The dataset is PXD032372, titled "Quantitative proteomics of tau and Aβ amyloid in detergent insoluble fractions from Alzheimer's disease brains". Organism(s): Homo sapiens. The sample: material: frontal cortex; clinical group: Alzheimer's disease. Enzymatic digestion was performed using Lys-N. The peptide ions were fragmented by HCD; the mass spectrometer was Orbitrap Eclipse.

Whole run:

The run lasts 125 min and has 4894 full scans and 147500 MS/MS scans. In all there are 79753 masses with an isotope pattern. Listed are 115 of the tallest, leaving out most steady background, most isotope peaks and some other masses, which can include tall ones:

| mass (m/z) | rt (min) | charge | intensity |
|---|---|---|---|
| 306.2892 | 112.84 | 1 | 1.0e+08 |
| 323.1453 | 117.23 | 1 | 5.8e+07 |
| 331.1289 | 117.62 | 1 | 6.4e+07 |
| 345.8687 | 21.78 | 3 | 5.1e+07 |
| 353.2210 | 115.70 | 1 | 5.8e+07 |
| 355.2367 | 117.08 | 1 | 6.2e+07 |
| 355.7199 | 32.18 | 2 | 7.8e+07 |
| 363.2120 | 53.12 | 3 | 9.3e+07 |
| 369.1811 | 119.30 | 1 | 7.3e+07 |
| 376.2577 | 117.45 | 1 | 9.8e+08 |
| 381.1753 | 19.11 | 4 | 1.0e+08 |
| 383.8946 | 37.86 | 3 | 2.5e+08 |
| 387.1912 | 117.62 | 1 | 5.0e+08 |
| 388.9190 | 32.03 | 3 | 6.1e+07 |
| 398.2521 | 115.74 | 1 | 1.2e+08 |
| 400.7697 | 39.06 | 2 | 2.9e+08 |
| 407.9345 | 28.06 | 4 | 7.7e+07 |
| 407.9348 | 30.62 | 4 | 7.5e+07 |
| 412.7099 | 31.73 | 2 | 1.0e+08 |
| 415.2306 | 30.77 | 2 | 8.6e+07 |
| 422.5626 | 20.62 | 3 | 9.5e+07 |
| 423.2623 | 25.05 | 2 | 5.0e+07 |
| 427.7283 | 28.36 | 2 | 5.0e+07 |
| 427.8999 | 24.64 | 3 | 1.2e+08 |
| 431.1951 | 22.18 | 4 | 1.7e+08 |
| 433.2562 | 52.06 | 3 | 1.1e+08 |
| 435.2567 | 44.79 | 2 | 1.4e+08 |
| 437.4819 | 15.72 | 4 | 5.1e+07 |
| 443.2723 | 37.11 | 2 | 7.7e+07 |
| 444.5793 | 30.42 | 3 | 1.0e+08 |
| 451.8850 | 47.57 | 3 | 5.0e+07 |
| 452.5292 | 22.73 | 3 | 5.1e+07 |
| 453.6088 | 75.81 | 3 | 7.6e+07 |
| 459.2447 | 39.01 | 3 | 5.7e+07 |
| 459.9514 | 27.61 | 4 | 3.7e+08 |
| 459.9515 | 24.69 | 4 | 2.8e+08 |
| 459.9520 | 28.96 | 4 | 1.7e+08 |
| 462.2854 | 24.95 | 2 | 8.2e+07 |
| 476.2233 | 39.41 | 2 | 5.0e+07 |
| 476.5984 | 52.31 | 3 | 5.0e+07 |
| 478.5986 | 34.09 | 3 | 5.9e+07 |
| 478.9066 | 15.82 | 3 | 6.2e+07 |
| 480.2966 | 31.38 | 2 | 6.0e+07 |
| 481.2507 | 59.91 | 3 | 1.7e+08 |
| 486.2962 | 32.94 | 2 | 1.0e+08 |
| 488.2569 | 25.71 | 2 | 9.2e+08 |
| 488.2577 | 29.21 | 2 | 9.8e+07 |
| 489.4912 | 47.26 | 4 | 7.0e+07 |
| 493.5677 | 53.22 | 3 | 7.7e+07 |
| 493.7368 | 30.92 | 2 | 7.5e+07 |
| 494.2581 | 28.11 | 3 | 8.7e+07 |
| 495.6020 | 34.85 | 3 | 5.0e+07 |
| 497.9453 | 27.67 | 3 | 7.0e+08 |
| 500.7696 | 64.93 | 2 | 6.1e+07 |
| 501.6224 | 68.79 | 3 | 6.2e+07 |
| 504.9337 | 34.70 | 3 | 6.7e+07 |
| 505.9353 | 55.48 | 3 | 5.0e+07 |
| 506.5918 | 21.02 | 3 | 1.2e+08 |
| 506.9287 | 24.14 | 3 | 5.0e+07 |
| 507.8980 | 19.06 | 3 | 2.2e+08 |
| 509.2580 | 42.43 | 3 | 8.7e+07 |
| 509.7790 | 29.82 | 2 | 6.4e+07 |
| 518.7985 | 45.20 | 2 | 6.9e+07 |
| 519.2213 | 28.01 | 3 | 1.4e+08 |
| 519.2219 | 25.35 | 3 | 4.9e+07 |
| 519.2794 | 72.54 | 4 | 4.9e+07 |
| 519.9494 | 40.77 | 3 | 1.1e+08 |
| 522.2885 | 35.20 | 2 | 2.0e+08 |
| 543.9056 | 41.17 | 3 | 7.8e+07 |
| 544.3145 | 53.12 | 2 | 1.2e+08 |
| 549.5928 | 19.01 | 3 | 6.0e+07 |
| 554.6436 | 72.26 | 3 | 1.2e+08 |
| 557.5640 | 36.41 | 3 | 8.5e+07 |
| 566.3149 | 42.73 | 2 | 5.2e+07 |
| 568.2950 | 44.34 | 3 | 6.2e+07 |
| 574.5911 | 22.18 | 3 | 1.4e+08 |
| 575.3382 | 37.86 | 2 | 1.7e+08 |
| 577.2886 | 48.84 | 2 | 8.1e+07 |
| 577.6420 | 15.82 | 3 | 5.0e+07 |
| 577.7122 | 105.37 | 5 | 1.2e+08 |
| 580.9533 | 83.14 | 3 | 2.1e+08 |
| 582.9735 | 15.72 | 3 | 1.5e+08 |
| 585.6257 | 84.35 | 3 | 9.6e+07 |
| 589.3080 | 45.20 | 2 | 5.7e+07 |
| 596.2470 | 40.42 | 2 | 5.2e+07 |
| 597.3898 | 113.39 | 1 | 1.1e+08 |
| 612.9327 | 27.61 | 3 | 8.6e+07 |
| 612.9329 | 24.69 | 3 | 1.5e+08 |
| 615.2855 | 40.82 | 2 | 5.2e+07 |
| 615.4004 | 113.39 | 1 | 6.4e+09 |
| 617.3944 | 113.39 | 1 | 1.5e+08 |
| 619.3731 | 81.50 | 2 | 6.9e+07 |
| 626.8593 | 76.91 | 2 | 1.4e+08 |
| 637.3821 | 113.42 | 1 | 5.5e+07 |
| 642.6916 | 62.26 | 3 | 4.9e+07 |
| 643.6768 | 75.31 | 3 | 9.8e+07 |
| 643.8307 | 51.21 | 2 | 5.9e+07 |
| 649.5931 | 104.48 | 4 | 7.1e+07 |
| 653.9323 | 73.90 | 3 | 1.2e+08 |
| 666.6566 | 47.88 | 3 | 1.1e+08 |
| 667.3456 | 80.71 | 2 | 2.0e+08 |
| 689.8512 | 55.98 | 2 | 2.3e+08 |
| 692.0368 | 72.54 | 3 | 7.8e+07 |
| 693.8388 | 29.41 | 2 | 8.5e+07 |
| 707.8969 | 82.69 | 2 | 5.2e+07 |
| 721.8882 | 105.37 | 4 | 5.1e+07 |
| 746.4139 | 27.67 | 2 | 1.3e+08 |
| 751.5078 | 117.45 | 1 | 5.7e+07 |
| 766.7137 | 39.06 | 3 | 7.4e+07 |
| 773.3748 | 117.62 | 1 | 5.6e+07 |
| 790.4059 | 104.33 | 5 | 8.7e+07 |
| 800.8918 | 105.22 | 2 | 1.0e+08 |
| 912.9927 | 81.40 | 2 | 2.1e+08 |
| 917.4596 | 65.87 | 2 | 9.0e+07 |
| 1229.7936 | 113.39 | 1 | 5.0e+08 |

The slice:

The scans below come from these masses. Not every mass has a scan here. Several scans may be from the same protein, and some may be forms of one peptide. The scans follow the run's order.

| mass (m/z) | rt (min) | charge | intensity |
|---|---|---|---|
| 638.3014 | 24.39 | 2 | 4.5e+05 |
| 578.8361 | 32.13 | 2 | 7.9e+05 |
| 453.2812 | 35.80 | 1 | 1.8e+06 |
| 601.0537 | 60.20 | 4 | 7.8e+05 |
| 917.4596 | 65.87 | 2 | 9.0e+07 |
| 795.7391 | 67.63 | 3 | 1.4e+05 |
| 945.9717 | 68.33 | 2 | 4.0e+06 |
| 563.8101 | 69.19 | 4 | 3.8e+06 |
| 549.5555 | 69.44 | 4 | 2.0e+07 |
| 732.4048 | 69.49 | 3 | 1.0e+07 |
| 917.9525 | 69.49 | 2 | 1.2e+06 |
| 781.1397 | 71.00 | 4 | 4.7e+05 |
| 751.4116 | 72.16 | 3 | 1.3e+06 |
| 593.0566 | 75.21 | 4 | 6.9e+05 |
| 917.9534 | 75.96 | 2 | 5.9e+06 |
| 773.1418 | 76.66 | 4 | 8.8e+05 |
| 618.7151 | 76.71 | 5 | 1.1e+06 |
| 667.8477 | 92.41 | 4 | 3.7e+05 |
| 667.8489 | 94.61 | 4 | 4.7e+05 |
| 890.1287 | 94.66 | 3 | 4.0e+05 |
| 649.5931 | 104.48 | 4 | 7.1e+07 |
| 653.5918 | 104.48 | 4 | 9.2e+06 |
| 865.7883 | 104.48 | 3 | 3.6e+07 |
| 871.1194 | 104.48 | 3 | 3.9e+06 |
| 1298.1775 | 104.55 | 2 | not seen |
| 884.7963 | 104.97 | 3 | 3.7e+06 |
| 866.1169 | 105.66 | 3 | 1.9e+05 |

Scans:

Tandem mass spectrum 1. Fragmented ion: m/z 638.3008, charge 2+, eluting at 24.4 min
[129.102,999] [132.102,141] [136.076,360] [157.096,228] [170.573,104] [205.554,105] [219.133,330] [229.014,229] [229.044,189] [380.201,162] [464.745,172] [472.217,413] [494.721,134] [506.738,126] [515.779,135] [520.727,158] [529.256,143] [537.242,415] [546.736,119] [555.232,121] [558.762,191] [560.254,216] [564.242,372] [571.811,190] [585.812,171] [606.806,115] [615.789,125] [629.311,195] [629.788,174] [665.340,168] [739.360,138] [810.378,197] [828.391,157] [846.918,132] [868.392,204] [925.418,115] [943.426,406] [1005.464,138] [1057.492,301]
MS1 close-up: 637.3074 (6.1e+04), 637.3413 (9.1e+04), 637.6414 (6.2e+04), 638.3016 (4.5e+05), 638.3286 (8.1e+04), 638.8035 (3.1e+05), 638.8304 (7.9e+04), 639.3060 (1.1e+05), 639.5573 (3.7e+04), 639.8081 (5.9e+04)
What each peak is: 132.102 is y1+, 219.133 is y2+, 739.360 is y6+, 1005.464 is y8+, 560.254 is y9++, 157.096 is b2+, 537.242 is b5+, 665.340 is b6+, 828.391 is b7+, 943.426 is b8+, 472.217 is b8++, 494.721 is y8-NH3++, 810.378 is b7-H2O+, 925.418 is b8-H2O+, 520.727 is b9-NH3++, 564.242 is b10-NH3++, 129.102 is a2+, 629.788 is precursor-NH3++, 136.076 is immonium Y
Peptide candidates:
1. GVNHEKYDNSL	0.99
Source protein: Glyceraldehyde-3-phosphate dehydrogenase (GAPDH, P04406)

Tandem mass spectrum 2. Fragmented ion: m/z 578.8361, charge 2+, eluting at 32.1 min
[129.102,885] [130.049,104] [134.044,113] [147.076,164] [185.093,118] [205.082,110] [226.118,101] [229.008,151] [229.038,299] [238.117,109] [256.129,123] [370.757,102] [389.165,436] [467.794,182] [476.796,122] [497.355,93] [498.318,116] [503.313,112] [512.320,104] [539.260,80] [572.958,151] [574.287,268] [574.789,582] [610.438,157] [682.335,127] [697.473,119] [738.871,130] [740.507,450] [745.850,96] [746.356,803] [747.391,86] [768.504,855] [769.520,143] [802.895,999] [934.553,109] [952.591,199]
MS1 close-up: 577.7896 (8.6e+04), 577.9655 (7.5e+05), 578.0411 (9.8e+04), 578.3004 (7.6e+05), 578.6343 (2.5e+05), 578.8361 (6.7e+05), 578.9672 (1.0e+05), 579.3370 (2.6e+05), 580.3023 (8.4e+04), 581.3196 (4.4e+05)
What each peak is: 134.044 is y1+, 205.082 is y2+, 389.165 is y4+, 497.355 is b4+, 610.438 is b5+, 697.473 is b6+, 768.504 is b7+, 952.591 is b9+, 476.796 is b9++, 512.320 is b10++, 467.794 is b9-H2O++, 503.313 is b10-H2O++, 740.507 is a7+, 238.117 is int SAP-H2O, 256.129 is int SAP
Peptide candidates:
1. KRVIISAPSAD	0.99
Source protein: Glyceraldehyde-3-phosphate dehydrogenase (GAPDH, P04406)

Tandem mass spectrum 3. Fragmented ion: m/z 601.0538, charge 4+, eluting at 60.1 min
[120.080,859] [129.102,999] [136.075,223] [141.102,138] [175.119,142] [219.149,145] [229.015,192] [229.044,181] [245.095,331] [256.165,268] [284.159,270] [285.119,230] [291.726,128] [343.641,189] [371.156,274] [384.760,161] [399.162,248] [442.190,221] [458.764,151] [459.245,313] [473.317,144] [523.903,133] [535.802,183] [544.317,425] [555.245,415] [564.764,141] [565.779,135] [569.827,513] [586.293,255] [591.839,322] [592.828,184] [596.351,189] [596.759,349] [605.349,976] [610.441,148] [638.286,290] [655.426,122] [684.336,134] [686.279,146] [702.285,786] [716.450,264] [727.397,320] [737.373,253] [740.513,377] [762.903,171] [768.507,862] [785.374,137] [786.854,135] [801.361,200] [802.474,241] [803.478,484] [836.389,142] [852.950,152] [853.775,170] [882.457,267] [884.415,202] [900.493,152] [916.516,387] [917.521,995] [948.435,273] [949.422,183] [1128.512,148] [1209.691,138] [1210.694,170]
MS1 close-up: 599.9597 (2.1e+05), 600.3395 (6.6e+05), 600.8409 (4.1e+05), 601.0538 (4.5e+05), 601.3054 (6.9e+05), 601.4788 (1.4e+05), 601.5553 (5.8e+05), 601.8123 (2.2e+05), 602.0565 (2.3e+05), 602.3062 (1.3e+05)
What each peak is: 285.119 is y2+, 399.162 is y3+, 555.245 is y5+, 702.285 is y6+, 801.361 is y7+, 948.435 is y8+, 596.759 is y10++, 610.441 is b5+, 768.507 is b7+, 384.760 is b7++, 569.827 is b11++, 1209.691 is b12+, 605.349 is b12++, 727.397 is b14++, 638.286 is y6-CH4SO+, 1128.512 is y10-CH4SO+, 564.764 is y10-CH4SO++, 596.351 is b12-H2O++, 740.513 is a7+, 371.156 is int PSAD, 442.190 is int PSADA, 120.080 is immonium F, 1210.694 is b12+ isotope
Peptide candidates:
1. KRVIISAPSADAPM[Oxidation]FVM[Oxidation]GVNHE	0.90
Source protein: Glyceraldehyde-3-phosphate dehydrogenase (GAPDH, P04406)

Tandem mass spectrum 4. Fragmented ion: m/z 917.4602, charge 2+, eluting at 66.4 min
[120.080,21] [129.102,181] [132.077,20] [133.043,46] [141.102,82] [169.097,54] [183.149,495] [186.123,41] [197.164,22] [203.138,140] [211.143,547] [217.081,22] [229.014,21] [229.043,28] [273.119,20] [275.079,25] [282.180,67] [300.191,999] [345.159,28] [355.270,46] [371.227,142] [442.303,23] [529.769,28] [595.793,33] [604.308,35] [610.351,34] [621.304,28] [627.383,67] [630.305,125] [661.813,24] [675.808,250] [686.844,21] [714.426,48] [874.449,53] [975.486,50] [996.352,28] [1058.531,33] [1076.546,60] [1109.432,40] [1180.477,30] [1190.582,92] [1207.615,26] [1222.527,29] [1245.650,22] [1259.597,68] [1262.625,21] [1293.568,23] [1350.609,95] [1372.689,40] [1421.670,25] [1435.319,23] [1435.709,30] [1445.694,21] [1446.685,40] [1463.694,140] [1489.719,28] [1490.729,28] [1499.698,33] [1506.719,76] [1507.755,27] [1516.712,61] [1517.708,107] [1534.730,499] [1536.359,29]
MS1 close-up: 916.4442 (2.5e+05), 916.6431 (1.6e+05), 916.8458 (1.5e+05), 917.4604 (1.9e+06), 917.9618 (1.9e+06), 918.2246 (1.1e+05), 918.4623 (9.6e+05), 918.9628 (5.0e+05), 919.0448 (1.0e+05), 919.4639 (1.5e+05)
What each peak is: 203.138 is y2+, 300.191 is y3+, 371.227 is y4+, 355.270 is b3+, 442.303 is b4+, 627.383 is b6+, 874.449 is b8+, 975.486 is b9+, 1076.546 is b10+, 1190.582 is b11+, 595.793 is b11++, 1350.609 is b12+, 675.808 is b12++, 1463.694 is b13+, 1534.730 is b14+, 282.180 is y3-H2O+, 610.351 is b6-NH3+, 1058.531 is b10-H2O+, 529.769 is b10-H2O++, 1445.694 is b13-H2O+, 1516.712 is b14-H2O+, 1517.708 is b14-NH3+, 141.102 is int AP-CO, 169.097 is int AP, 183.149 is int PL-CO, 211.143 is int PL, 273.119 is int SNA, 275.079 is int NC[Carbamidomethyl], 345.159 is int C[Carbamidomethyl]LA, 133.043 is immonium C(cam)
Peptide candidates:
1. KIISNASC[Carbamidomethyl]TTNC[Carbamidomethyl]LAPLA	0.99
Source protein: Glyceraldehyde-3-phosphate dehydrogenase (GAPDH, P04406)

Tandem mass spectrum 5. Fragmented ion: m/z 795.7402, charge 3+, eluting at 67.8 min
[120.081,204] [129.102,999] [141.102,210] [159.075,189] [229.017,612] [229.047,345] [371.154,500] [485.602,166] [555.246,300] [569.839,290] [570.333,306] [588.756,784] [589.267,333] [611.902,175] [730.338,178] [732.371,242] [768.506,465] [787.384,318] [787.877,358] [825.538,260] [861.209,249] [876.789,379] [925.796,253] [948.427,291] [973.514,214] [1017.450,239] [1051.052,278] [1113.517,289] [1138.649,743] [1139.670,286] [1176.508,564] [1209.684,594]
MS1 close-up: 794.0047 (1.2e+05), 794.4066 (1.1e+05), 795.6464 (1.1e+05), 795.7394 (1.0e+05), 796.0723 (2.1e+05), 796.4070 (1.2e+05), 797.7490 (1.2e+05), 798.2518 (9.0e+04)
Relative to scan 3, this peptide measures about 15.99 Da lighter. Recurring here: scan 3's b7+, b11++, b12+, y5+ and y8+. Moved by the same mass, divided by the ion's charge: that scan's y10++ to 588.756.
What each peak is: 555.246 is y5+, 948.427 is y8+, 1176.508 is y10+, 588.756 is y10++, 768.506 is b7+, 1138.649 is b11+, 569.839 is b11++, 1209.684 is b12+, 1051.052 is b20++, 371.154 is int PSAD, 120.081 is immonium F
Peptide candidates:
1. KRVIISAPSADAPMFVM[Oxidation]GVNHE	0.85
2. something else	0.15
Source protein: Glyceraldehyde-3-phosphate dehydrogenase (GAPDH, P04406)

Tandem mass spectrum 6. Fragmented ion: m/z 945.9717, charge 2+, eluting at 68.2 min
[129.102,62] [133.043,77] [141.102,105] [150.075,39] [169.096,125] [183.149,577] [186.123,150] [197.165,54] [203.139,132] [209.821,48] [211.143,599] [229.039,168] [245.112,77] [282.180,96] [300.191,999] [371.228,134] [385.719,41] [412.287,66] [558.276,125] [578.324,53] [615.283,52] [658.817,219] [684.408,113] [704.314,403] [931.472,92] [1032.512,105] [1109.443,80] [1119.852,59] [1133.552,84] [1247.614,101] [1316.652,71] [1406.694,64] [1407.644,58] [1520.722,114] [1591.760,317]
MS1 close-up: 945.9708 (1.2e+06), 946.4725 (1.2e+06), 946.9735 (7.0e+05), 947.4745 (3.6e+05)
Compared with scan 4, the neutral mass is about 57.02 Da heavier. Recurring here: scan 4's y2+, y3+ and y4+. Moved by the same mass: that scan's b3+ to 412.287, b6+ to 684.408, b8+ to 931.472, b9+ to 1032.512, b10+ to 1133.552.
What each peak is: 203.139 is y2+, 300.191 is y3+, 371.228 is y4+, 186.123 is b1+, 412.287 is b3+, 684.408 is b6+, 931.472 is b8+, 1032.512 is b9+, 1133.552 is b10+, 1247.614 is b11+, 1407.644 is b12+, 704.314 is b12++, 1520.722 is b13+, 1591.760 is b14+, 282.180 is b2-NH3+, 558.276 is b10-H2O++, 141.102 is int AP-CO, 169.096 is int AP, 183.149 is int PL-CO, 211.143 is int PL, 133.043 is immonium C(cam)
Peptide candidates:
1. [Carbamidomethyl]-KIISNASC[Carbamidomethyl]TTNC[Carbamidomethyl]LAPLA	0.55
2. K[Carbamidomethyl]IISNASC[Carbamidomethyl]TTNC[Carbamidomethyl]LAPLA	0.35
Positional isomers that this scan does not fully resolve.
Source protein: Glyceraldehyde-3-phosphate dehydrogenase (GAPDH, P04406)

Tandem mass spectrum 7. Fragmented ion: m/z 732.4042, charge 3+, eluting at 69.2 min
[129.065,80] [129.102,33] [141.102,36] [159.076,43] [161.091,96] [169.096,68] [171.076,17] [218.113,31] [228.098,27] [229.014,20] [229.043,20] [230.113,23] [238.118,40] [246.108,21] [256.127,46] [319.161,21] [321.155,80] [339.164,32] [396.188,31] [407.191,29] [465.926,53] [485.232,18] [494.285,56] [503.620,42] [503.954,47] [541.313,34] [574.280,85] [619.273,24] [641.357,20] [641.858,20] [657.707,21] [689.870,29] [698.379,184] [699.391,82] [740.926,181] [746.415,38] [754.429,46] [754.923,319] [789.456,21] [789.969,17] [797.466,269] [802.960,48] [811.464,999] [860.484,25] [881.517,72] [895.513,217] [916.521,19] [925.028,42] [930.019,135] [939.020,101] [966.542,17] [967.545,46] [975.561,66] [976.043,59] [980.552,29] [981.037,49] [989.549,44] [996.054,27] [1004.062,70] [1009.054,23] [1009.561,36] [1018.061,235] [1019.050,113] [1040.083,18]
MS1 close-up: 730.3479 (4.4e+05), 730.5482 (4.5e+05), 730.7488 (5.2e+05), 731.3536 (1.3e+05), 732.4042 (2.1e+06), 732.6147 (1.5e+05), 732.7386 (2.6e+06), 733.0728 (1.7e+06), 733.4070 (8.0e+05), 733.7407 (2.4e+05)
What each peak is: 161.091 is y2+, 218.113 is y3+, 319.161 is y4+, 574.280 is y7+, 699.391 is b5+, 641.357 is b11++, 698.379 is b12++, 754.923 is b13++, 811.464 is b14++, 895.513 is b16++, 939.020 is b17++, 989.549 is b18++, 1018.061 is b19++, 689.870 is b12-NH3++, 746.415 is b13-NH3++, 802.960 is b14-NH3++, 930.019 is b17-H2O++, 980.552 is b18-H2O++, 981.037 is b18-NH3++, 1009.054 is b19-H2O++, 129.065 is int GA, 141.102 is int PA-CO, 159.076 is int AS, 169.096 is int PA, 228.098 is int STG-H2O, 230.113 is int TGA, 238.118 is int PAS-H2O, 246.108 is int STG, 256.127 is int PAS, 485.232 is int PASTGA, 641.858 is b11++ isotope, 1009.561 is b19-H2O++ isotope
Peptide candidates:
1. KLWRDGRGALQNIIPASTGAA	0.90
Source protein: Glyceraldehyde-3-phosphate dehydrogenase (GAPDH, P04406)

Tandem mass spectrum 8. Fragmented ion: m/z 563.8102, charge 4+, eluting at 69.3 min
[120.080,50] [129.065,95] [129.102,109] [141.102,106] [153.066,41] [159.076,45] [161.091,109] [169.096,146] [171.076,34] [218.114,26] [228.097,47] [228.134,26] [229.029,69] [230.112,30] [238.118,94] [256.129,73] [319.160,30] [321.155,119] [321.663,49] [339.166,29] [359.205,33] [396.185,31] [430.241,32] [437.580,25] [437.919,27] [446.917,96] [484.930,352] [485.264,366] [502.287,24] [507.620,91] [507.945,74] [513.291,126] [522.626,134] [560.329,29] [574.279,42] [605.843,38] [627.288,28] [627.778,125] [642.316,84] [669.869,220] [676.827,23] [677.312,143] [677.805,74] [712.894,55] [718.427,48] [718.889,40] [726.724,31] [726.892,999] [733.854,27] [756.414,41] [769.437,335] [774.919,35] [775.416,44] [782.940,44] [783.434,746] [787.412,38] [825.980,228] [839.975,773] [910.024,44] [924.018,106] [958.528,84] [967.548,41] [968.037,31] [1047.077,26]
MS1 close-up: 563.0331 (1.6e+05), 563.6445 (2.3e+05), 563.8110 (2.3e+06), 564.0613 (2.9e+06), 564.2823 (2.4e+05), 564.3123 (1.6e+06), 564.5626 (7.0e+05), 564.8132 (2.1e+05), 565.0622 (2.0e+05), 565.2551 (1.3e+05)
Relative to scan 7, the neutral mass is about 57.02 Da heavier. Recurring here: scan 7's y2+, y3+, y4+ and y7+. Moved by the same mass, divided by the ion's charge: scan 7's b5+ to 756.414 (b6+ here), b11++ to 669.869 (b12++ here), b12++ to 726.892 (b13++ here), b13++ to 783.434 (b14++ here), b14++ to 839.975 (b15++ here).
What each peak is: 161.091 is y2+, 218.114 is y3+, 319.160 is y4+, 574.279 is y7+, 756.414 is b6+, 485.264 is b8++, 605.843 is b11++, 669.869 is b12++, 446.917 is b12+++, 726.892 is b13++, 484.930 is b13+++, 783.434 is b14++, 522.626 is b14+++, 839.975 is b15++, 924.018 is b17++, 967.548 is b18++, 169.096 is b2-NH3+, 141.102 is b3-H2O++, 774.919 is b14-NH3++, 958.528 is b18-H2O++, 129.065 is int GA, 159.076 is int AS, 228.134 is int NI, 230.112 is int TGA, 238.118 is int PAS-H2O, 256.129 is int PAS, 775.416 is b14-NH3++ isotope
Peptide candidates:
1. GKLWRDGRGALQNIIPASTGAA	0.70
2. KLWRD[Carbamidomethyl]GRGALQNIIPASTGAA	0.10
3. something else	0.20
More than one peptide fits the precursor and some of the fragments.

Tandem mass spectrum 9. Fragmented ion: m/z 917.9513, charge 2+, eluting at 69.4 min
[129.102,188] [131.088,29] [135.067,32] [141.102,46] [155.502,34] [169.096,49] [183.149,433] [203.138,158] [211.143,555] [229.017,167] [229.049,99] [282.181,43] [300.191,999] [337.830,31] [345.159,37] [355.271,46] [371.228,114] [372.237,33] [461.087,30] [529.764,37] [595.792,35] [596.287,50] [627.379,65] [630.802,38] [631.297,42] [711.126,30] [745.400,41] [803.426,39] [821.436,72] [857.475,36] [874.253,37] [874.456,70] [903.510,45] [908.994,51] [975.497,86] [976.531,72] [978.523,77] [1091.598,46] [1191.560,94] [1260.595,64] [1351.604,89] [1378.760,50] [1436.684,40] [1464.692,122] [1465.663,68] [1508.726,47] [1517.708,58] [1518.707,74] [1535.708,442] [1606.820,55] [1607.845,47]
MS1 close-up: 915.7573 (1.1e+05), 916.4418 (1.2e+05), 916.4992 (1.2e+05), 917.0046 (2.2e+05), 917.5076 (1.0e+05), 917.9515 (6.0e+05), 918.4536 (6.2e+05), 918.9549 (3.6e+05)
Compared with scan 4, this peptide measures about 0.98 Da heavier. Recurring here: that scan's b3+, b6+, b8+, b9+, y2+, y3+ and y4+. Shifted by that mass, divided by the ion's charge: that scan's b11+ to 1191.560, b11++ to 596.287, b12+ to 1351.604, b13+ to 1464.692, b14+ to 1535.708.
What each peak is: 203.138 is y2+, 300.191 is y3+, 371.228 is y4+, 355.271 is b3+, 627.379 is b6+, 874.456 is b8+, 975.497 is b9+, 1191.560 is b11+, 596.287 is b11++, 1351.604 is b12+, 1464.692 is b13+, 1535.708 is b14+, 282.181 is y3-H2O+, 529.764 is b10-H2O++, 1517.708 is b14-H2O+, 1518.707 is b14-NH3+, 1436.684 is a13+, 141.102 is int AP-CO, 169.096 is int AP, 183.149 is int PL-CO, 211.143 is int PL, 345.159 is int C[Carbamidomethyl]LA
Peptide candidates:
1. KIISNASC[Carbamidomethyl]TTN[Deamidated]C[Carbamidomethyl]LAPLA	0.95
Source protein: Glyceraldehyde-3-phosphate dehydrogenase (GAPDH, P04406)

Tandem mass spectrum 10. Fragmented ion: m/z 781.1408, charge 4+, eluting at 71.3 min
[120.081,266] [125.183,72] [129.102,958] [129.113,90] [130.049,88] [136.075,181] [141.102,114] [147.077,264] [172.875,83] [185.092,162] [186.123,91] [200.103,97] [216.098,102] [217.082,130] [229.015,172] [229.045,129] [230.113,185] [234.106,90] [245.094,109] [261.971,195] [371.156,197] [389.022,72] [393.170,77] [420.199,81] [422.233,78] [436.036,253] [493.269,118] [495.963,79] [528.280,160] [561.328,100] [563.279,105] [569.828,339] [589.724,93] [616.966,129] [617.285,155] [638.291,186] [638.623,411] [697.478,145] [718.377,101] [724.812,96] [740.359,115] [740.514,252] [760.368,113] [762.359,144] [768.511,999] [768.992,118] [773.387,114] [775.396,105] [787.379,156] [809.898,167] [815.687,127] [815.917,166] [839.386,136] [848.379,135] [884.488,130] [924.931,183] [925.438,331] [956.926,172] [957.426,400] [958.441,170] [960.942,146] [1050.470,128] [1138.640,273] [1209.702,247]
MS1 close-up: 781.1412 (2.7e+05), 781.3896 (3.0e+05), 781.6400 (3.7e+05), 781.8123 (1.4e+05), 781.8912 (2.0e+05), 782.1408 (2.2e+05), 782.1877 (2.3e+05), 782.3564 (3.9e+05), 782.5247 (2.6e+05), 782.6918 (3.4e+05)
Compared with scan 3, this peptide measures about 720.35 Da heavier. The peaks in common include scan 3's b7+, b11++ and b12+. Shifted by that mass, divided by the ion's charge: that scan's y10++ to 956.926 (y16++ here).
What each peak is: 638.291 is y11++, 956.926 is y16++, 697.478 is b6+, 768.511 is b7+, 1138.640 is b11+, 569.828 is b11++, 1209.702 is b12+, 924.931 is y16-CH4SO++, 561.328 is b11-NH3++, 718.377 is b14-H2O++, 740.514 is a7+, 371.156 is int PSAD, 120.081 is immonium F, 129.113 is immonium R, 136.075 is immonium Y, 925.438 is y16-CH4SO++ isotope
Peptide candidates:
1. KRVIISAPSADAPM[Oxidation]FVM[Oxidation]GVNHEKYDNSL	0.60
2. something else	0.40
Source protein: Glyceraldehyde-3-phosphate dehydrogenase (GAPDH, P04406), if the peptide is right

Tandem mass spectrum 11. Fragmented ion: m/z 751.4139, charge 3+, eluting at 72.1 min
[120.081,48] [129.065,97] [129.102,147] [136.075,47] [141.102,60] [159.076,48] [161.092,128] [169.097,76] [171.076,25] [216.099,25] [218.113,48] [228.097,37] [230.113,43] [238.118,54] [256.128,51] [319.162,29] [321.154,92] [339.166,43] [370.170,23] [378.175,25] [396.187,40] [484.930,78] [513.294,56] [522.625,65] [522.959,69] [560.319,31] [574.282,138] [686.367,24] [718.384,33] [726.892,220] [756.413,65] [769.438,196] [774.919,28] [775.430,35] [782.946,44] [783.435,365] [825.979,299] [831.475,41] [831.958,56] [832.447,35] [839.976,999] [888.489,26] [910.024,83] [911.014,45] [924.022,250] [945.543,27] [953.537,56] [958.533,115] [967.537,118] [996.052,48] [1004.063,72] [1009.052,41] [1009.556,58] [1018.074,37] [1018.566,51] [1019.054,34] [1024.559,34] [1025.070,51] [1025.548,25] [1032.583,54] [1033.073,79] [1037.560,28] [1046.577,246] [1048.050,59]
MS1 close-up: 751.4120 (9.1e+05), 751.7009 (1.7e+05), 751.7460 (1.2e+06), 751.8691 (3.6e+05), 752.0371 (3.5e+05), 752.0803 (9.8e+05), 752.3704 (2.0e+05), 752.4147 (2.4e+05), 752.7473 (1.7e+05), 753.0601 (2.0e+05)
Relative to scan 7, the neutral mass is about 57.03 Da heavier. Recurring here: scan 7's y2+, y3+, y4+ and y7+. Moved by the same mass, divided by the ion's charge: scan 7's b5+ to 756.413 (b6+ here), b12++ to 726.892 (b13++ here), b13++ to 783.435 (b14++ here), b14++ to 839.976 (b15++ here), b16++ to 924.022 (b17++ here).
What each peak is: 161.092 is y2+, 218.113 is y3+, 319.162 is y4+, 574.282 is y7+, 756.413 is b6+, 726.892 is b13++, 783.435 is b14++, 839.976 is b15++, 924.022 is b17++, 967.537 is b18++, 1046.577 is b20++, 1025.548 is y20-NH3++, 169.097 is b2-NH3+, 141.102 is b3-H2O++, 718.384 is b13-NH3++, 774.919 is b14-NH3++, 958.533 is b18-H2O++, 1009.052 is b19-H2O++, 1009.556 is b19-NH3++, 1037.560 is b20-H2O++, 129.065 is int GA, 159.076 is int AS, 230.113 is int TGA, 238.118 is int PAS-H2O, 256.128 is int PAS
Peptide candidates:
1. GKLWRDGRGALQNIIPASTGAA	0.70
2. KLWRD[Carbamidomethyl]GRGALQNIIPASTGAA	0.10
3. something else	0.20

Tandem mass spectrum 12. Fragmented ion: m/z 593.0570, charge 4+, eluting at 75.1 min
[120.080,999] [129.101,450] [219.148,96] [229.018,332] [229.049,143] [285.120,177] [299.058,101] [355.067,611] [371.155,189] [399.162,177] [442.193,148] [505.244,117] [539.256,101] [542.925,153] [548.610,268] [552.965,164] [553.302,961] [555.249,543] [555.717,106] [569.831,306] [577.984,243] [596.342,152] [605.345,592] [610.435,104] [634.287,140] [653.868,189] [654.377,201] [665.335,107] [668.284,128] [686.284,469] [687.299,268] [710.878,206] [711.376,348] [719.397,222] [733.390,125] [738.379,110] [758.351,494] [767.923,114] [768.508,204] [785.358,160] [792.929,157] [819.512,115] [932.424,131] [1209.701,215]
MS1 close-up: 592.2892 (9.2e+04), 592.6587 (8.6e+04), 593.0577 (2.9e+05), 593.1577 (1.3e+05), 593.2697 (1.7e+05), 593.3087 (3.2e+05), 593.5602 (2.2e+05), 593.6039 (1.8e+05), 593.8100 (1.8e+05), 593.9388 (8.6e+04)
Compared with scan 5, the neutral mass is about 16.00 Da lighter. Recurring here: scan 5's b7+, b11++, b12+ and y5+. Moved by the same mass: that scan's y8+ to 932.424.
What each peak is: 285.120 is y2+, 399.162 is y3+, 555.249 is y5+, 686.284 is y6+, 785.358 is y7+, 932.424 is y8+, 610.435 is b5+, 768.508 is b7+, 569.831 is b11++, 1209.701 is b12+, 605.345 is b12++, 653.868 is b13++, 719.397 is b14++, 792.929 is b15++, 668.284 is y6-H2O+, 596.342 is b12-H2O++, 710.878 is b14-NH3++, 371.155 is int PSAD, 442.193 is int PSADA, 120.080 is immonium F, 711.376 is b14-NH3++ isotope
Peptide candidates:
1. KRVIISAPSADAPMFVMGVNHE	0.99
Source protein: Glyceraldehyde-3-phosphate dehydrogenase (GAPDH, P04406)

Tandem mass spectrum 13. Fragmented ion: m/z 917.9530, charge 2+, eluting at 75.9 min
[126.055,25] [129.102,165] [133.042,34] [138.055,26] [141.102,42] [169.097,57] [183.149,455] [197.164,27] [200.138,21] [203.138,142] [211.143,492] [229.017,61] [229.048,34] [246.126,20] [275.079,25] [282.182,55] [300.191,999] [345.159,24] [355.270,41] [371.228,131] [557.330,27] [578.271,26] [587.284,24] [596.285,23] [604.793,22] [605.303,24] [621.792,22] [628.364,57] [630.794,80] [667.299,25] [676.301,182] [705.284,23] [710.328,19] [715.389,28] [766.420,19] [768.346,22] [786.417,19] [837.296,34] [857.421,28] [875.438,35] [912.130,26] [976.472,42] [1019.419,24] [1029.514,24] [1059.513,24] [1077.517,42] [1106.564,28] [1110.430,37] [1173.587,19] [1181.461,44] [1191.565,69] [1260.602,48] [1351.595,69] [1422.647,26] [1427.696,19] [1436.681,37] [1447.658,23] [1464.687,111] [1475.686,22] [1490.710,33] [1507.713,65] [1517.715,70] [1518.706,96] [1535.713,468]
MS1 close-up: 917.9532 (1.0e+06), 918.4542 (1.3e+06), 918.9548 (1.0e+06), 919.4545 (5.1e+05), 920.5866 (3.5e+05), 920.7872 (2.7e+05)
Same precursor as scan 9, but 6 min later. A modification may sit on another residue here, which would move the fragments between the two sites. The peaks in common include that scan's b11+, b11++, b12+, b13+, b14+, y2+, y3+ and y4+.
What each peak is: 203.138 is y2+, 300.191 is y3+, 371.228 is y4+, 355.270 is b3+, 557.330 is b5+, 628.364 is b6+, 715.389 is b7+, 976.472 is b9+, 1077.517 is b10+, 1191.565 is b11+, 596.285 is b11++, 1351.595 is b12+, 676.301 is b12++, 1464.687 is b13+, 1535.713 is b14+, 282.182 is y3-H2O+, 857.421 is b8-H2O+, 1059.513 is b10-H2O+, 587.284 is b11-H2O++, 667.299 is b12-H2O++, 1447.658 is b13-NH3+, 1517.715 is b14-H2O+, 1436.681 is a13+, 1507.713 is a14+, 141.102 is int AP-CO, 169.097 is int AP, 183.149 is int PL-CO, 211.143 is int PL, 275.079 is int NC[Carbamidomethyl], 345.159 is int C[Carbamidomethyl]LA, 133.042 is immonium C(cam), 1518.706 is b14-H2O+ isotope
Peptide candidates:
1. KIISN[Deamidated]ASC[Carbamidomethyl]TTNC[Carbamidomethyl]LAPLA	0.95
Source protein: Glyceraldehyde-3-phosphate dehydrogenase (GAPDH, P04406)

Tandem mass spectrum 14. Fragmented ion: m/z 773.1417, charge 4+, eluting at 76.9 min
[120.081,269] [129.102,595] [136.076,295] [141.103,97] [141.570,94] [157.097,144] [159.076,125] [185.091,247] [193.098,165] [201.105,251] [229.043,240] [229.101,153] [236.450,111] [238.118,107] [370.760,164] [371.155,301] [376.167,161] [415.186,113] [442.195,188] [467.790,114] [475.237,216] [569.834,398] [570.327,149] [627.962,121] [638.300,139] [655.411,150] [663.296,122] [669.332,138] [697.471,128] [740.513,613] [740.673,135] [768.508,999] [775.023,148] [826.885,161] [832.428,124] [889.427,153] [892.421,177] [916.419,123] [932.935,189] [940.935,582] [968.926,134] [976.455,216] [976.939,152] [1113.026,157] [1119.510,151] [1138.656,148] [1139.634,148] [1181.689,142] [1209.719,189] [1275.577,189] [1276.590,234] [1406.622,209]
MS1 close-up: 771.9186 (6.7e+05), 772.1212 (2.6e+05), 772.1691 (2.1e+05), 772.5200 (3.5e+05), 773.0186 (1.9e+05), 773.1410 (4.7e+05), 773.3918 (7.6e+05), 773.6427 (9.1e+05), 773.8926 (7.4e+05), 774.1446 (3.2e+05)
Relative to scan 12, this peptide measures about 720.34 Da heavier. Recurring here: that scan's b7+, b11++ and b12+. Moved by the same mass: that scan's y3+ to 1119.510 (y9+ here), y5+ to 1275.577 (y11+ here), y6+ to 1406.622 (y12+ here).
What each peak is: 1119.510 is y9+, 1275.577 is y11+, 638.300 is y11++, 1406.622 is y12+, 826.885 is y14++, 892.421 is y15++, 940.935 is y16++, 976.455 is y17++, 697.471 is b6+, 768.508 is b7+, 1138.656 is b11+, 569.834 is b11++, 1209.719 is b12+, 467.790 is b9-H2O++, 740.513 is a7+, 371.155 is int PSAD, 376.167 is int PMF, 442.195 is int PSADA, 475.237 is int PMFV, 663.296 is int PMFVMG, 120.081 is immonium F, 136.076 is immonium Y, 1276.590 is y11+ isotope
Peptide candidates:
1. KRVIISAPSADAPMFVMGVNHEKYDNSL	0.90
Source protein: Glyceraldehyde-3-phosphate dehydrogenase (GAPDH, P04406)

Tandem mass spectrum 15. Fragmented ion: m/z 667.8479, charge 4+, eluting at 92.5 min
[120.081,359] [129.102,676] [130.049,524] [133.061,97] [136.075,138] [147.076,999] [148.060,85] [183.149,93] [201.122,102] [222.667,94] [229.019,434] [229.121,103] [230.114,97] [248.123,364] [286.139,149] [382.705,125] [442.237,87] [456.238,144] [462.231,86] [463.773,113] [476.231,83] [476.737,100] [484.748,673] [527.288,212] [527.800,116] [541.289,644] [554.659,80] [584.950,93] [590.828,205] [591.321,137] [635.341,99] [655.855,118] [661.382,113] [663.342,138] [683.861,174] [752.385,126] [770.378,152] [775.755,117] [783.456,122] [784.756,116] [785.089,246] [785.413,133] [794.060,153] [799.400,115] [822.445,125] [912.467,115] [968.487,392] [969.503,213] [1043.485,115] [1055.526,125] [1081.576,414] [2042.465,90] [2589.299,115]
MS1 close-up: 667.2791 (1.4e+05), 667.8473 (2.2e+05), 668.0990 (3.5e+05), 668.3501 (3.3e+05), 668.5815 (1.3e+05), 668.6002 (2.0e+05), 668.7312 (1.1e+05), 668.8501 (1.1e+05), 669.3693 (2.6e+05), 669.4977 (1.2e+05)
What each peak is: 147.076 is y1+, 248.123 is y2+, 382.705 is b6++, 456.238 is b7++, 968.487 is b8+, 484.748 is b8++, 1081.576 is b9+, 541.289 is b9++, 590.828 is b10++, 683.861 is b12++, 130.049 is y1-NH3+, 230.114 is y2-H2O+, 822.445 is y8-H2O+, 476.231 is b8-NH3++, 663.342 is precursor-H2O++++, 201.122 is int TV, 286.139 is int VEG, 120.081 is immonium F
Peptide candidates:
1. KVIH[Carbamidomethyl]DNFGIVEGLM[Oxidation]TTVHAITATQ	0.20
2. KVIHD[Carbamidomethyl]NFGIVEGLM[Oxidation]TTVHAITATQ	0.10
3. something else	0.70
Positional isomers that this scan does not fully resolve.
Source protein: Glyceraldehyde-3-phosphate dehydrogenase (GAPDH, P04406), if the peptide is right

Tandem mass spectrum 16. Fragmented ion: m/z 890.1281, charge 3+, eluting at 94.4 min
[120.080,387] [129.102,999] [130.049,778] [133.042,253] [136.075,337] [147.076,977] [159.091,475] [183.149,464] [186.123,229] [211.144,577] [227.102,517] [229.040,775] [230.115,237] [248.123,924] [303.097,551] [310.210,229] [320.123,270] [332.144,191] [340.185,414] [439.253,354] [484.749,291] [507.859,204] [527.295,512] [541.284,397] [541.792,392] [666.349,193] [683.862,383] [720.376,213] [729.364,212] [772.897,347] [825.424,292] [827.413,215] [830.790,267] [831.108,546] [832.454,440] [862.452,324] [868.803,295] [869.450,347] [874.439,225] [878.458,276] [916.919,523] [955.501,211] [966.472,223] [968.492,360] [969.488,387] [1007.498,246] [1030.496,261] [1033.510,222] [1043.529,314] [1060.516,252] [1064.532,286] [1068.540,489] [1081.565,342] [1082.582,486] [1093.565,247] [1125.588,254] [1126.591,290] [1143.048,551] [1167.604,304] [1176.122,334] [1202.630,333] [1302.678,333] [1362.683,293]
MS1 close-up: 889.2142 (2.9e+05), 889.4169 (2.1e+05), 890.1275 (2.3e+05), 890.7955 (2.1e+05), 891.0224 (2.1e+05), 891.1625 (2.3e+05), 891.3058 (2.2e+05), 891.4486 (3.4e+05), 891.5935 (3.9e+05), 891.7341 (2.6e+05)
What each peak is: 147.076 is y1+, 248.123 is y2+, 1302.678 is y12+, 186.123 is b1+, 968.492 is b8+, 484.749 is b8++, 1081.565 is b9+, 541.284 is b9++, 683.862 is b12++, 1068.540 is b19++, 130.049 is y1-NH3+, 230.115 is y2-H2O+, 1125.588 is y11-CH4SO+, 1064.532 is b9-NH3+, 955.501 is b17-H2O++, 1202.630 is b22-NH3++, 120.080 is immonium F, 969.488 is b8+ isotope, 1126.591 is y11-CH4SO+ isotope
Peptide candidates:
1. [Carbamidomethyl]-KVIHDNFGIVEGLM[Oxidation]TTVHAITATQ	0.20
2. KVIH[Carbamidomethyl]DNFGIVEGLM[Oxidation]TTVHAITATQ	0.10
3. KVIHD[Carbamidomethyl]NFGIVEGLM[Oxidation]TTVHAITATQ	0.05
4. something else	0.65
Positional isomers that this scan does not fully resolve.
Source protein: Glyceraldehyde-3-phosphate dehydrogenase (GAPDH, P04406), if the peptide is right

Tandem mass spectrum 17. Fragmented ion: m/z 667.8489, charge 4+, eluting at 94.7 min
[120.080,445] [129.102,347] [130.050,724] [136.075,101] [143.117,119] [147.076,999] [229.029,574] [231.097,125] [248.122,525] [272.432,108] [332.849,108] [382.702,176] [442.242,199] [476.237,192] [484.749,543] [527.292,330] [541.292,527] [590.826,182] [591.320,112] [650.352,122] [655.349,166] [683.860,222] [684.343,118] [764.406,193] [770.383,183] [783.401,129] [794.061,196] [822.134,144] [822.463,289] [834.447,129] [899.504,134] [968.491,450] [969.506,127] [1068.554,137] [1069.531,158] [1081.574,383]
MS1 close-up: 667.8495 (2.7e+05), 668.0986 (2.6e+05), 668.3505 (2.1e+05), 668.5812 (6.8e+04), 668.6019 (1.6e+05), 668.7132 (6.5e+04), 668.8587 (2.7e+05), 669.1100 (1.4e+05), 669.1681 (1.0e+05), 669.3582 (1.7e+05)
What each peak is: 147.076 is y1+, 248.122 is y2+, 650.352 is b5+, 764.406 is b6+, 382.702 is b6++, 968.491 is b8+, 484.749 is b8++, 1081.574 is b9+, 541.292 is b9++, 590.826 is b10++, 655.349 is b11++, 683.860 is b12++, 1068.554 is b19++, 130.050 is y1-NH3+, 231.097 is y2-NH3+, 476.237 is b8-NH3++, 120.080 is immonium F
Peptide candidates:
1. [Carbamidomethyl]-KVIHDNFGIVEGLM[Oxidation]TTVHAITATQ	0.30
2. KVIH[Carbamidomethyl]DNFGIVEGLM[Oxidation]TTVHAITATQ	0.05
3. something else	0.65
Positional isomers that this scan does not fully resolve.
Source protein: Glyceraldehyde-3-phosphate dehydrogenase (GAPDH, P04406), if the peptide is right

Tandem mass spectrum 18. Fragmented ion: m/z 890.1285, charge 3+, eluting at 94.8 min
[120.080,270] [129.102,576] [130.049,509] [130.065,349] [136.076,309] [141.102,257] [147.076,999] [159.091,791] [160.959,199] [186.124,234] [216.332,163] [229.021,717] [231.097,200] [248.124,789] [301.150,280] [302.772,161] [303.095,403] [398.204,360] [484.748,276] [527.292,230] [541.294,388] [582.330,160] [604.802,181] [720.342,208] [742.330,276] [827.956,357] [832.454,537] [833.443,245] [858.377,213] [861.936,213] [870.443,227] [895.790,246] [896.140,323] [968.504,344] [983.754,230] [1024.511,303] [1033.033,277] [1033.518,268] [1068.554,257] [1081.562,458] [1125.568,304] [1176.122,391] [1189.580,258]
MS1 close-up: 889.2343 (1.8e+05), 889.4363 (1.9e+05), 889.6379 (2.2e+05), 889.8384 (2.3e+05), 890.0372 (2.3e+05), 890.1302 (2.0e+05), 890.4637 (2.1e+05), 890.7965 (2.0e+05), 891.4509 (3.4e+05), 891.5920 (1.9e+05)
What each peak is: 147.076 is y1+, 248.124 is y2+, 1189.580 is y11+, 186.124 is b1+, 968.504 is b8+, 484.748 is b8++, 1081.562 is b9+, 541.294 is b9++, 1033.033 is b18++, 1068.554 is b19++, 130.049 is y1-NH3+, 231.097 is y2-NH3+, 301.150 is y3-H2O+, 870.443 is y17-H2O++, 1024.511 is b18-NH3++, 120.080 is immonium F
Peptide candidates:
1. [Carbamidomethyl]-KVIHDNFGIVEGLM[Oxidation]TTVHAITATQ	0.15
2. KVIH[Carbamidomethyl]DNFGIVEGLM[Oxidation]TTVHAITATQ	0.10
3. KVIHD[Carbamidomethyl]NFGIVEGLM[Oxidation]TTVHAITATQ	0.05
4. something else	0.70
Positional isomers that this scan does not fully resolve.
Source protein: Glyceraldehyde-3-phosphate dehydrogenase (GAPDH, P04406), if the peptide is right

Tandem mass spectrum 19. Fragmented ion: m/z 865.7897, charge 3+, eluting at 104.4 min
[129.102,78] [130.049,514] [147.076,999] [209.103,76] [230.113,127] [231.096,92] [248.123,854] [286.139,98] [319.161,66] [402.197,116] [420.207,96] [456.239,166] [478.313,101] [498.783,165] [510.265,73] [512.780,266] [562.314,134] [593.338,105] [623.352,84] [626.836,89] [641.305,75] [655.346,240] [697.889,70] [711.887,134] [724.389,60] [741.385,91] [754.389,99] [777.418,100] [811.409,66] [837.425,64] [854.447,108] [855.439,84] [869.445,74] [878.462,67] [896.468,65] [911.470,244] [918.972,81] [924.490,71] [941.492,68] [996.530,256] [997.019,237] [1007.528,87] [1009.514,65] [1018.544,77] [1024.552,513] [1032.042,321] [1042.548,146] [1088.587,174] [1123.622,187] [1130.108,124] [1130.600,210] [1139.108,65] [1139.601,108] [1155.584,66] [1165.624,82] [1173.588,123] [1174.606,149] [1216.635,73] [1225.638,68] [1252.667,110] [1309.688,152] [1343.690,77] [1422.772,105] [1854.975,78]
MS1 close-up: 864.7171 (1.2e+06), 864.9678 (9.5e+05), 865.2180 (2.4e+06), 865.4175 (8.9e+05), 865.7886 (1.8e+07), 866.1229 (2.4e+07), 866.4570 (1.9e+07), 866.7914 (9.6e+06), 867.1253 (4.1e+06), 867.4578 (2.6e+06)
What each peak is: 147.076 is y1+, 248.123 is y2+, 319.161 is y3+, 420.207 is y4+, 741.385 is y7+, 941.492 is y9+, 1042.548 is y10+, 1173.588 is y11+, 1343.690 is y13+, 478.313 is b4+, 593.338 is b5+, 854.447 is b7+, 911.470 is b8+, 456.239 is b8++, 1024.552 is b9+, 512.780 is b9++, 1123.622 is b10+, 562.314 is b10++, 1252.667 is b11+, 626.836 is b11++, 1309.688 is b12+, 655.346 is b12++, 1422.772 is b13+, 711.887 is b13++, 878.462 is b16++, 1854.975 is b17+, 996.530 is b18++, 1032.042 is b19++, 1088.587 is b20++, 1139.108 is b21++, 130.049 is y1-NH3+, 230.113 is y2-H2O+, 231.096 is y2-NH3+, 402.197 is y4-H2O+, 1155.584 is y11-H2O+, 837.425 is b7-NH3+, 1007.528 is b9-NH3+, 869.445 is b16-H2O++, 1130.108 is b21-H2O++, 1130.600 is b21-NH3++, 1165.624 is b22-H2O++, 1216.635 is b23-NH3++, 209.103 is int HA, 286.139 is int VEG, 1139.601 is b21++ isotope
Peptide candidates:
1. KVIHDNFGIVEGLMTTVHAITATQ	0.99
Source protein: Glyceraldehyde-3-phosphate dehydrogenase (GAPDH, P04406)

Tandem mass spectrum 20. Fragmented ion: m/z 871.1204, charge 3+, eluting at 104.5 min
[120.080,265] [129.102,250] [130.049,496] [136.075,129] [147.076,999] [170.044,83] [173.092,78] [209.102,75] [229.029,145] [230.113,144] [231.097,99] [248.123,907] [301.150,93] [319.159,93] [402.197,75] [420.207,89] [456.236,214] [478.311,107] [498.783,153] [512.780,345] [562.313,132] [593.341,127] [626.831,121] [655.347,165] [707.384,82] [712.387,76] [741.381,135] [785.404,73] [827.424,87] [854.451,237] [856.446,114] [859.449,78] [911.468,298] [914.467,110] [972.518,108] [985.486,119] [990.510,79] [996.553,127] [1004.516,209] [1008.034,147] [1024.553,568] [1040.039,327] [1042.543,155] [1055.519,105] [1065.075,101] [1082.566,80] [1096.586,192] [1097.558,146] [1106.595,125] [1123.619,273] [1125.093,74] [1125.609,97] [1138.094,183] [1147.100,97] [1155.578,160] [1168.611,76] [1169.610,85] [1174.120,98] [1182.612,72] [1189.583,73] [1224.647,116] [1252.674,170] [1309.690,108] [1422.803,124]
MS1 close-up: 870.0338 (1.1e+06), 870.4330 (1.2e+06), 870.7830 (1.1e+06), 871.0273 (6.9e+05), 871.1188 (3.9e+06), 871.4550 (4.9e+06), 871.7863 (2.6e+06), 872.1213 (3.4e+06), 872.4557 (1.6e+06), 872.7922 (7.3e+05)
Against scan 19, this peptide measures about 15.99 Da heavier. Recurring here: that scan's b12+, b12++, y1+, y2+, y3+, y4+, y7+ and y10+. Shifted by that mass, divided by the ion's charge: scan 19's b18++ to 1004.516, b19++ to 1040.039, b20++ to 1096.586, b21++ to 1147.100, y11+ to 1189.583.
What each peak is: 147.076 is y1+, 248.123 is y2+, 319.159 is y3+, 420.207 is y4+, 741.381 is y7+, 1042.543 is y10+, 1189.583 is y11+, 478.311 is b4+, 593.341 is b5+, 707.384 is b6+, 854.451 is b7+, 911.468 is b8+, 456.236 is b8++, 1024.553 is b9+, 512.780 is b9++, 1123.619 is b10+, 562.313 is b10++, 1252.674 is b11+, 626.831 is b11++, 1309.690 is b12+, 655.347 is b12++, 785.404 is b14++, 1004.516 is b18++, 1040.039 is b19++, 1096.586 is b20++, 1147.100 is b21++, 1182.612 is b22++, 130.049 is y1-NH3+, 230.113 is y2-H2O+, 231.097 is y2-NH3+, 301.150 is y3-H2O+, 402.197 is y4-H2O+, 1106.595 is b10-NH3+, 827.424 is b15-NH3++, 1138.094 is b21-H2O++, 996.553 is a9+, 173.092 is int TA, 209.102 is int HA, 120.080 is immonium F
Peptide candidates:
1. KVIHDNFGIVEGLM[Oxidation]TTVHAITATQ	0.99
Source protein: Glyceraldehyde-3-phosphate dehydrogenase (GAPDH, P04406)

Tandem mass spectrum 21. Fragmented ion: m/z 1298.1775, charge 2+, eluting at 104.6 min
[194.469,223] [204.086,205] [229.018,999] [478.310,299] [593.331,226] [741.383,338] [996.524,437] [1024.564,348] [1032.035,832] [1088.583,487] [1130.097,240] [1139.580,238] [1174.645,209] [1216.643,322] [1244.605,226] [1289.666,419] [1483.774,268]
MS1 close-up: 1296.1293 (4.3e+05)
The same neutral mass as scan 19, in a different charge state and at about the same time. Recurring here: scan 19's b4+, b5+, b9+, b18++, b19++, b20++ and y7+.
What each peak is: 741.383 is y7+, 478.310 is b4+, 593.331 is b5+, 1024.564 is b9+, 996.524 is b18++, 1032.035 is b19++, 1088.583 is b20++, 1174.645 is b22++, 1130.097 is b21-H2O++, 1216.643 is b23-NH3++, 1289.666 is precursor-NH3++
Peptide candidates:
1. KVIHDNFGIVEGLMTTVHAITATQ	0.90
Source protein: Glyceraldehyde-3-phosphate dehydrogenase (GAPDH, P04406)

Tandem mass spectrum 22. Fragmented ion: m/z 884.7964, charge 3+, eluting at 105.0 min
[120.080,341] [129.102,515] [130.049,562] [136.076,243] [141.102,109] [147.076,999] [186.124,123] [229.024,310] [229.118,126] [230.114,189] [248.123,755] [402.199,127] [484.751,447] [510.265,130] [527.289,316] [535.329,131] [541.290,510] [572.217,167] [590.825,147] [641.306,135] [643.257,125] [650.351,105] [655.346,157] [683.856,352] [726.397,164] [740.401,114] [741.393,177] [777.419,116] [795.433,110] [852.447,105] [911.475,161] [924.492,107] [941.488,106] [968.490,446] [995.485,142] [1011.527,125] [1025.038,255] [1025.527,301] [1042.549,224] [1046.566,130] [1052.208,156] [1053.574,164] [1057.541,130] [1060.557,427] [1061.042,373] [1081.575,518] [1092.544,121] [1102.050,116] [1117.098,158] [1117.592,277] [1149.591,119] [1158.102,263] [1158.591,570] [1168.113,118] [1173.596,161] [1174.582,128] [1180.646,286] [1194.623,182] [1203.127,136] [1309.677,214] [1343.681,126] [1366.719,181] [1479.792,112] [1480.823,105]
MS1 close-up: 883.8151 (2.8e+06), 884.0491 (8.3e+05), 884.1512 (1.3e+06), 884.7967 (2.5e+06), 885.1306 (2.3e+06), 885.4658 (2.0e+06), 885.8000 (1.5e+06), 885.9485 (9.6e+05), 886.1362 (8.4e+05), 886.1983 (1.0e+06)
What each peak is: 147.076 is y1+, 248.123 is y2+, 741.393 is y7+, 941.488 is y9+, 1042.549 is y10+, 1173.596 is y11+, 1343.681 is y13+, 186.124 is b1+, 535.329 is b4+, 650.351 is b5+, 911.475 is b7+, 968.490 is b8+, 484.751 is b8++, 1081.575 is b9+, 541.290 is b9++, 1180.646 is b10+, 590.825 is b10++, 1309.677 is b11+, 655.346 is b11++, 1366.719 is b12+, 683.856 is b12++, 1479.792 is b13+, 740.401 is b13++, 1025.038 is b18++, 1060.557 is b19++, 1117.098 is b20++, 1203.127 is b22++, 130.049 is y1-NH3+, 230.114 is y2-H2O+, 402.199 is y4-H2O+, 924.492 is y9-NH3+, 1025.527 is y10-NH3+, 1158.591 is b21-H2O++, 1194.623 is b22-NH3++, 1053.574 is a9+, 229.118 is int VE, 120.080 is immonium F, 1117.592 is b20++ isotope
Peptide candidates:
1. [Carbamidomethyl]-KVIHDNFGIVEGLMTTVHAITATQ	0.40
2. KVIH[Carbamidomethyl]DNFGIVEGLMTTVHAITATQ	0.35
3. K[Carbamidomethyl]VIHDNFGIVEGLMTTVHAITATQ	0.05
4. something else	0.20
Positional isomers that this scan does not fully resolve.
Source protein: Glyceraldehyde-3-phosphate dehydrogenase (GAPDH, P04406)

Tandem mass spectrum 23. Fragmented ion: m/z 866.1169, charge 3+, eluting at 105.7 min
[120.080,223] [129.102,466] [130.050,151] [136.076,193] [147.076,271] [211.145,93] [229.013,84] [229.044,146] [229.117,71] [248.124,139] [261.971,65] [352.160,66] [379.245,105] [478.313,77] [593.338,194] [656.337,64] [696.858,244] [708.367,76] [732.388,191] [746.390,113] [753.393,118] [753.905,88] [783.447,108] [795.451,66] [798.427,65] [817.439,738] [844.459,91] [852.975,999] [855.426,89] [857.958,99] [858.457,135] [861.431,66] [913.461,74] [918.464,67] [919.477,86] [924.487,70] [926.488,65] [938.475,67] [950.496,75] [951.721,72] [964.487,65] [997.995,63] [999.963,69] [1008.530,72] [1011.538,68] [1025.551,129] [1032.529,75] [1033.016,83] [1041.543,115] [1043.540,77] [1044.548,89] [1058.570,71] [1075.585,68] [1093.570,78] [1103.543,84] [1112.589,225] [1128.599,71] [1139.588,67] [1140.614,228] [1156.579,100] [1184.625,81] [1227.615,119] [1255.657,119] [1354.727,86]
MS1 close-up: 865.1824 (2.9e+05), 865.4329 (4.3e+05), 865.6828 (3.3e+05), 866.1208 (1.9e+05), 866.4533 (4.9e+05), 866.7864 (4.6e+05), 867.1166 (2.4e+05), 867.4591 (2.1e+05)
Against scan 19, this peptide measures about 0.98 Da heavier. Shared peaks include that scan's b4+, b5+, y1+ and y2+. Moved by the same mass, divided by the ion's charge: scan 19's b7+ to 855.426, b9+ to 1025.551, b19++ to 1032.529, b21++ to 1139.588.
What each peak is: 147.076 is y1+, 248.124 is y2+, 478.313 is b4+, 593.338 is b5+, 708.367 is b6+, 855.426 is b7+, 1025.551 is b9+, 1032.529 is b19++, 1139.588 is b21++, 130.050 is y1-NH3+, 924.487 is y9-NH3+, 211.145 is b2-NH3+, 919.477 is b17-H2O++, 120.080 is immonium F
Peptide candidates:
1. KVIHDN[Deamidated]FGIVEGLMTTVHAITATQ	0.90
Source protein: Glyceraldehyde-3-phosphate dehydrogenase (GAPDH, P04406)

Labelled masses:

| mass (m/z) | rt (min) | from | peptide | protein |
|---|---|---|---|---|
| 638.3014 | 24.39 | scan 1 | GVNHEKYDNSL | GAPDH |
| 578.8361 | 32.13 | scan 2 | KRVIISAPSAD | GAPDH |
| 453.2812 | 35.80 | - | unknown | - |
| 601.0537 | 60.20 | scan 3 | KRVIISAPSADAPM[Oxidation]FVM[Oxidation]GVNHE | GAPDH |
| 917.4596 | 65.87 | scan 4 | KIISNASC[Carbamidomethyl]TTNC[Carbamidomethyl]LAPLA | GAPDH |
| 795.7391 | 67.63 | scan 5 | KRVIISAPSADAPMFVM[Oxidation]GVNHE | GAPDH |
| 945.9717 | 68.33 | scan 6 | [Carbamidomethyl]-KIISNASC[Carbamidomethyl]TTNC[Carbamidomethyl]LAPLA (site uncertain) | GAPDH |
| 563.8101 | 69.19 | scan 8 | GKLWRDGRGALQNIIPASTGAA (uncertain) | - |
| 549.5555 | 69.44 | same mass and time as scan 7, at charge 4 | KLWRDGRGALQNIIPASTGAA | GAPDH |
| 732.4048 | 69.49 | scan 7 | KLWRDGRGALQNIIPASTGAA | GAPDH |
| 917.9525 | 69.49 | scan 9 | KIISNASC[Carbamidomethyl]TTN[Deamidated]C[Carbamidomethyl]LAPLA | GAPDH |
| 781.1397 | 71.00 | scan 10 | KRVIISAPSADAPM[Oxidation]FVM[Oxidation]GVNHEKYDNSL (uncertain) | GAPDH, if the peptide is right |
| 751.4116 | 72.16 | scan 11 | GKLWRDGRGALQNIIPASTGAA (uncertain) | - |
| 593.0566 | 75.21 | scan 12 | KRVIISAPSADAPMFVMGVNHE | GAPDH |
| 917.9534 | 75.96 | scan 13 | KIISN[Deamidated]ASC[Carbamidomethyl]TTNC[Carbamidomethyl]LAPLA | GAPDH |
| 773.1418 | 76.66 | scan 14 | KRVIISAPSADAPMFVMGVNHEKYDNSL | GAPDH |
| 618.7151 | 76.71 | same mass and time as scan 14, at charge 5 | KRVIISAPSADAPMFVMGVNHEKYDNSL | GAPDH |
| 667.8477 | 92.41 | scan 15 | KVIH[Carbamidomethyl]DNFGIVEGLM[Oxidation]TTVHAITATQ (only a guess) | GAPDH, if the peptide is right |
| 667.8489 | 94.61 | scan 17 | [Carbamidomethyl]-KVIHDNFGIVEGLM[Oxidation]TTVHAITATQ (only a guess) | GAPDH, if the peptide is right |
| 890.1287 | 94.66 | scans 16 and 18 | [Carbamidomethyl]-KVIHDNFGIVEGLM[Oxidation]TTVHAITATQ (only a guess) | GAPDH, if the peptide is right |
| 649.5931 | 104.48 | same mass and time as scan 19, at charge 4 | KVIHDNFGIVEGLMTTVHAITATQ | GAPDH |
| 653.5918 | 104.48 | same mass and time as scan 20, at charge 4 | KVIHDNFGIVEGLM[Oxidation]TTVHAITATQ | GAPDH |
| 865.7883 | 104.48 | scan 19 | KVIHDNFGIVEGLMTTVHAITATQ | GAPDH |
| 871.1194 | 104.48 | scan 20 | KVIHDNFGIVEGLM[Oxidation]TTVHAITATQ | GAPDH |
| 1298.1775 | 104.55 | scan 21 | KVIHDNFGIVEGLMTTVHAITATQ | GAPDH |
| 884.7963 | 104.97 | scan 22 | [Carbamidomethyl]-KVIHDNFGIVEGLMTTVHAITATQ (site uncertain) | GAPDH |
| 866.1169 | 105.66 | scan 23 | KVIHDN[Deamidated]FGIVEGLMTTVHAITATQ | GAPDH |

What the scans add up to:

- Scans 1, 2, 3, 4, 5, 6, 7, 9, 12, 13, 14, 19, 20, 21, 22 and 23: 7 peptides of Glyceraldehyde-3-phosphate dehydrogenase (GAPDH, P04406). These scans cover residues 117-185 and 194-214 of its 335 residues. Scans 10, 15, 16, 17 and 18 may belong here too.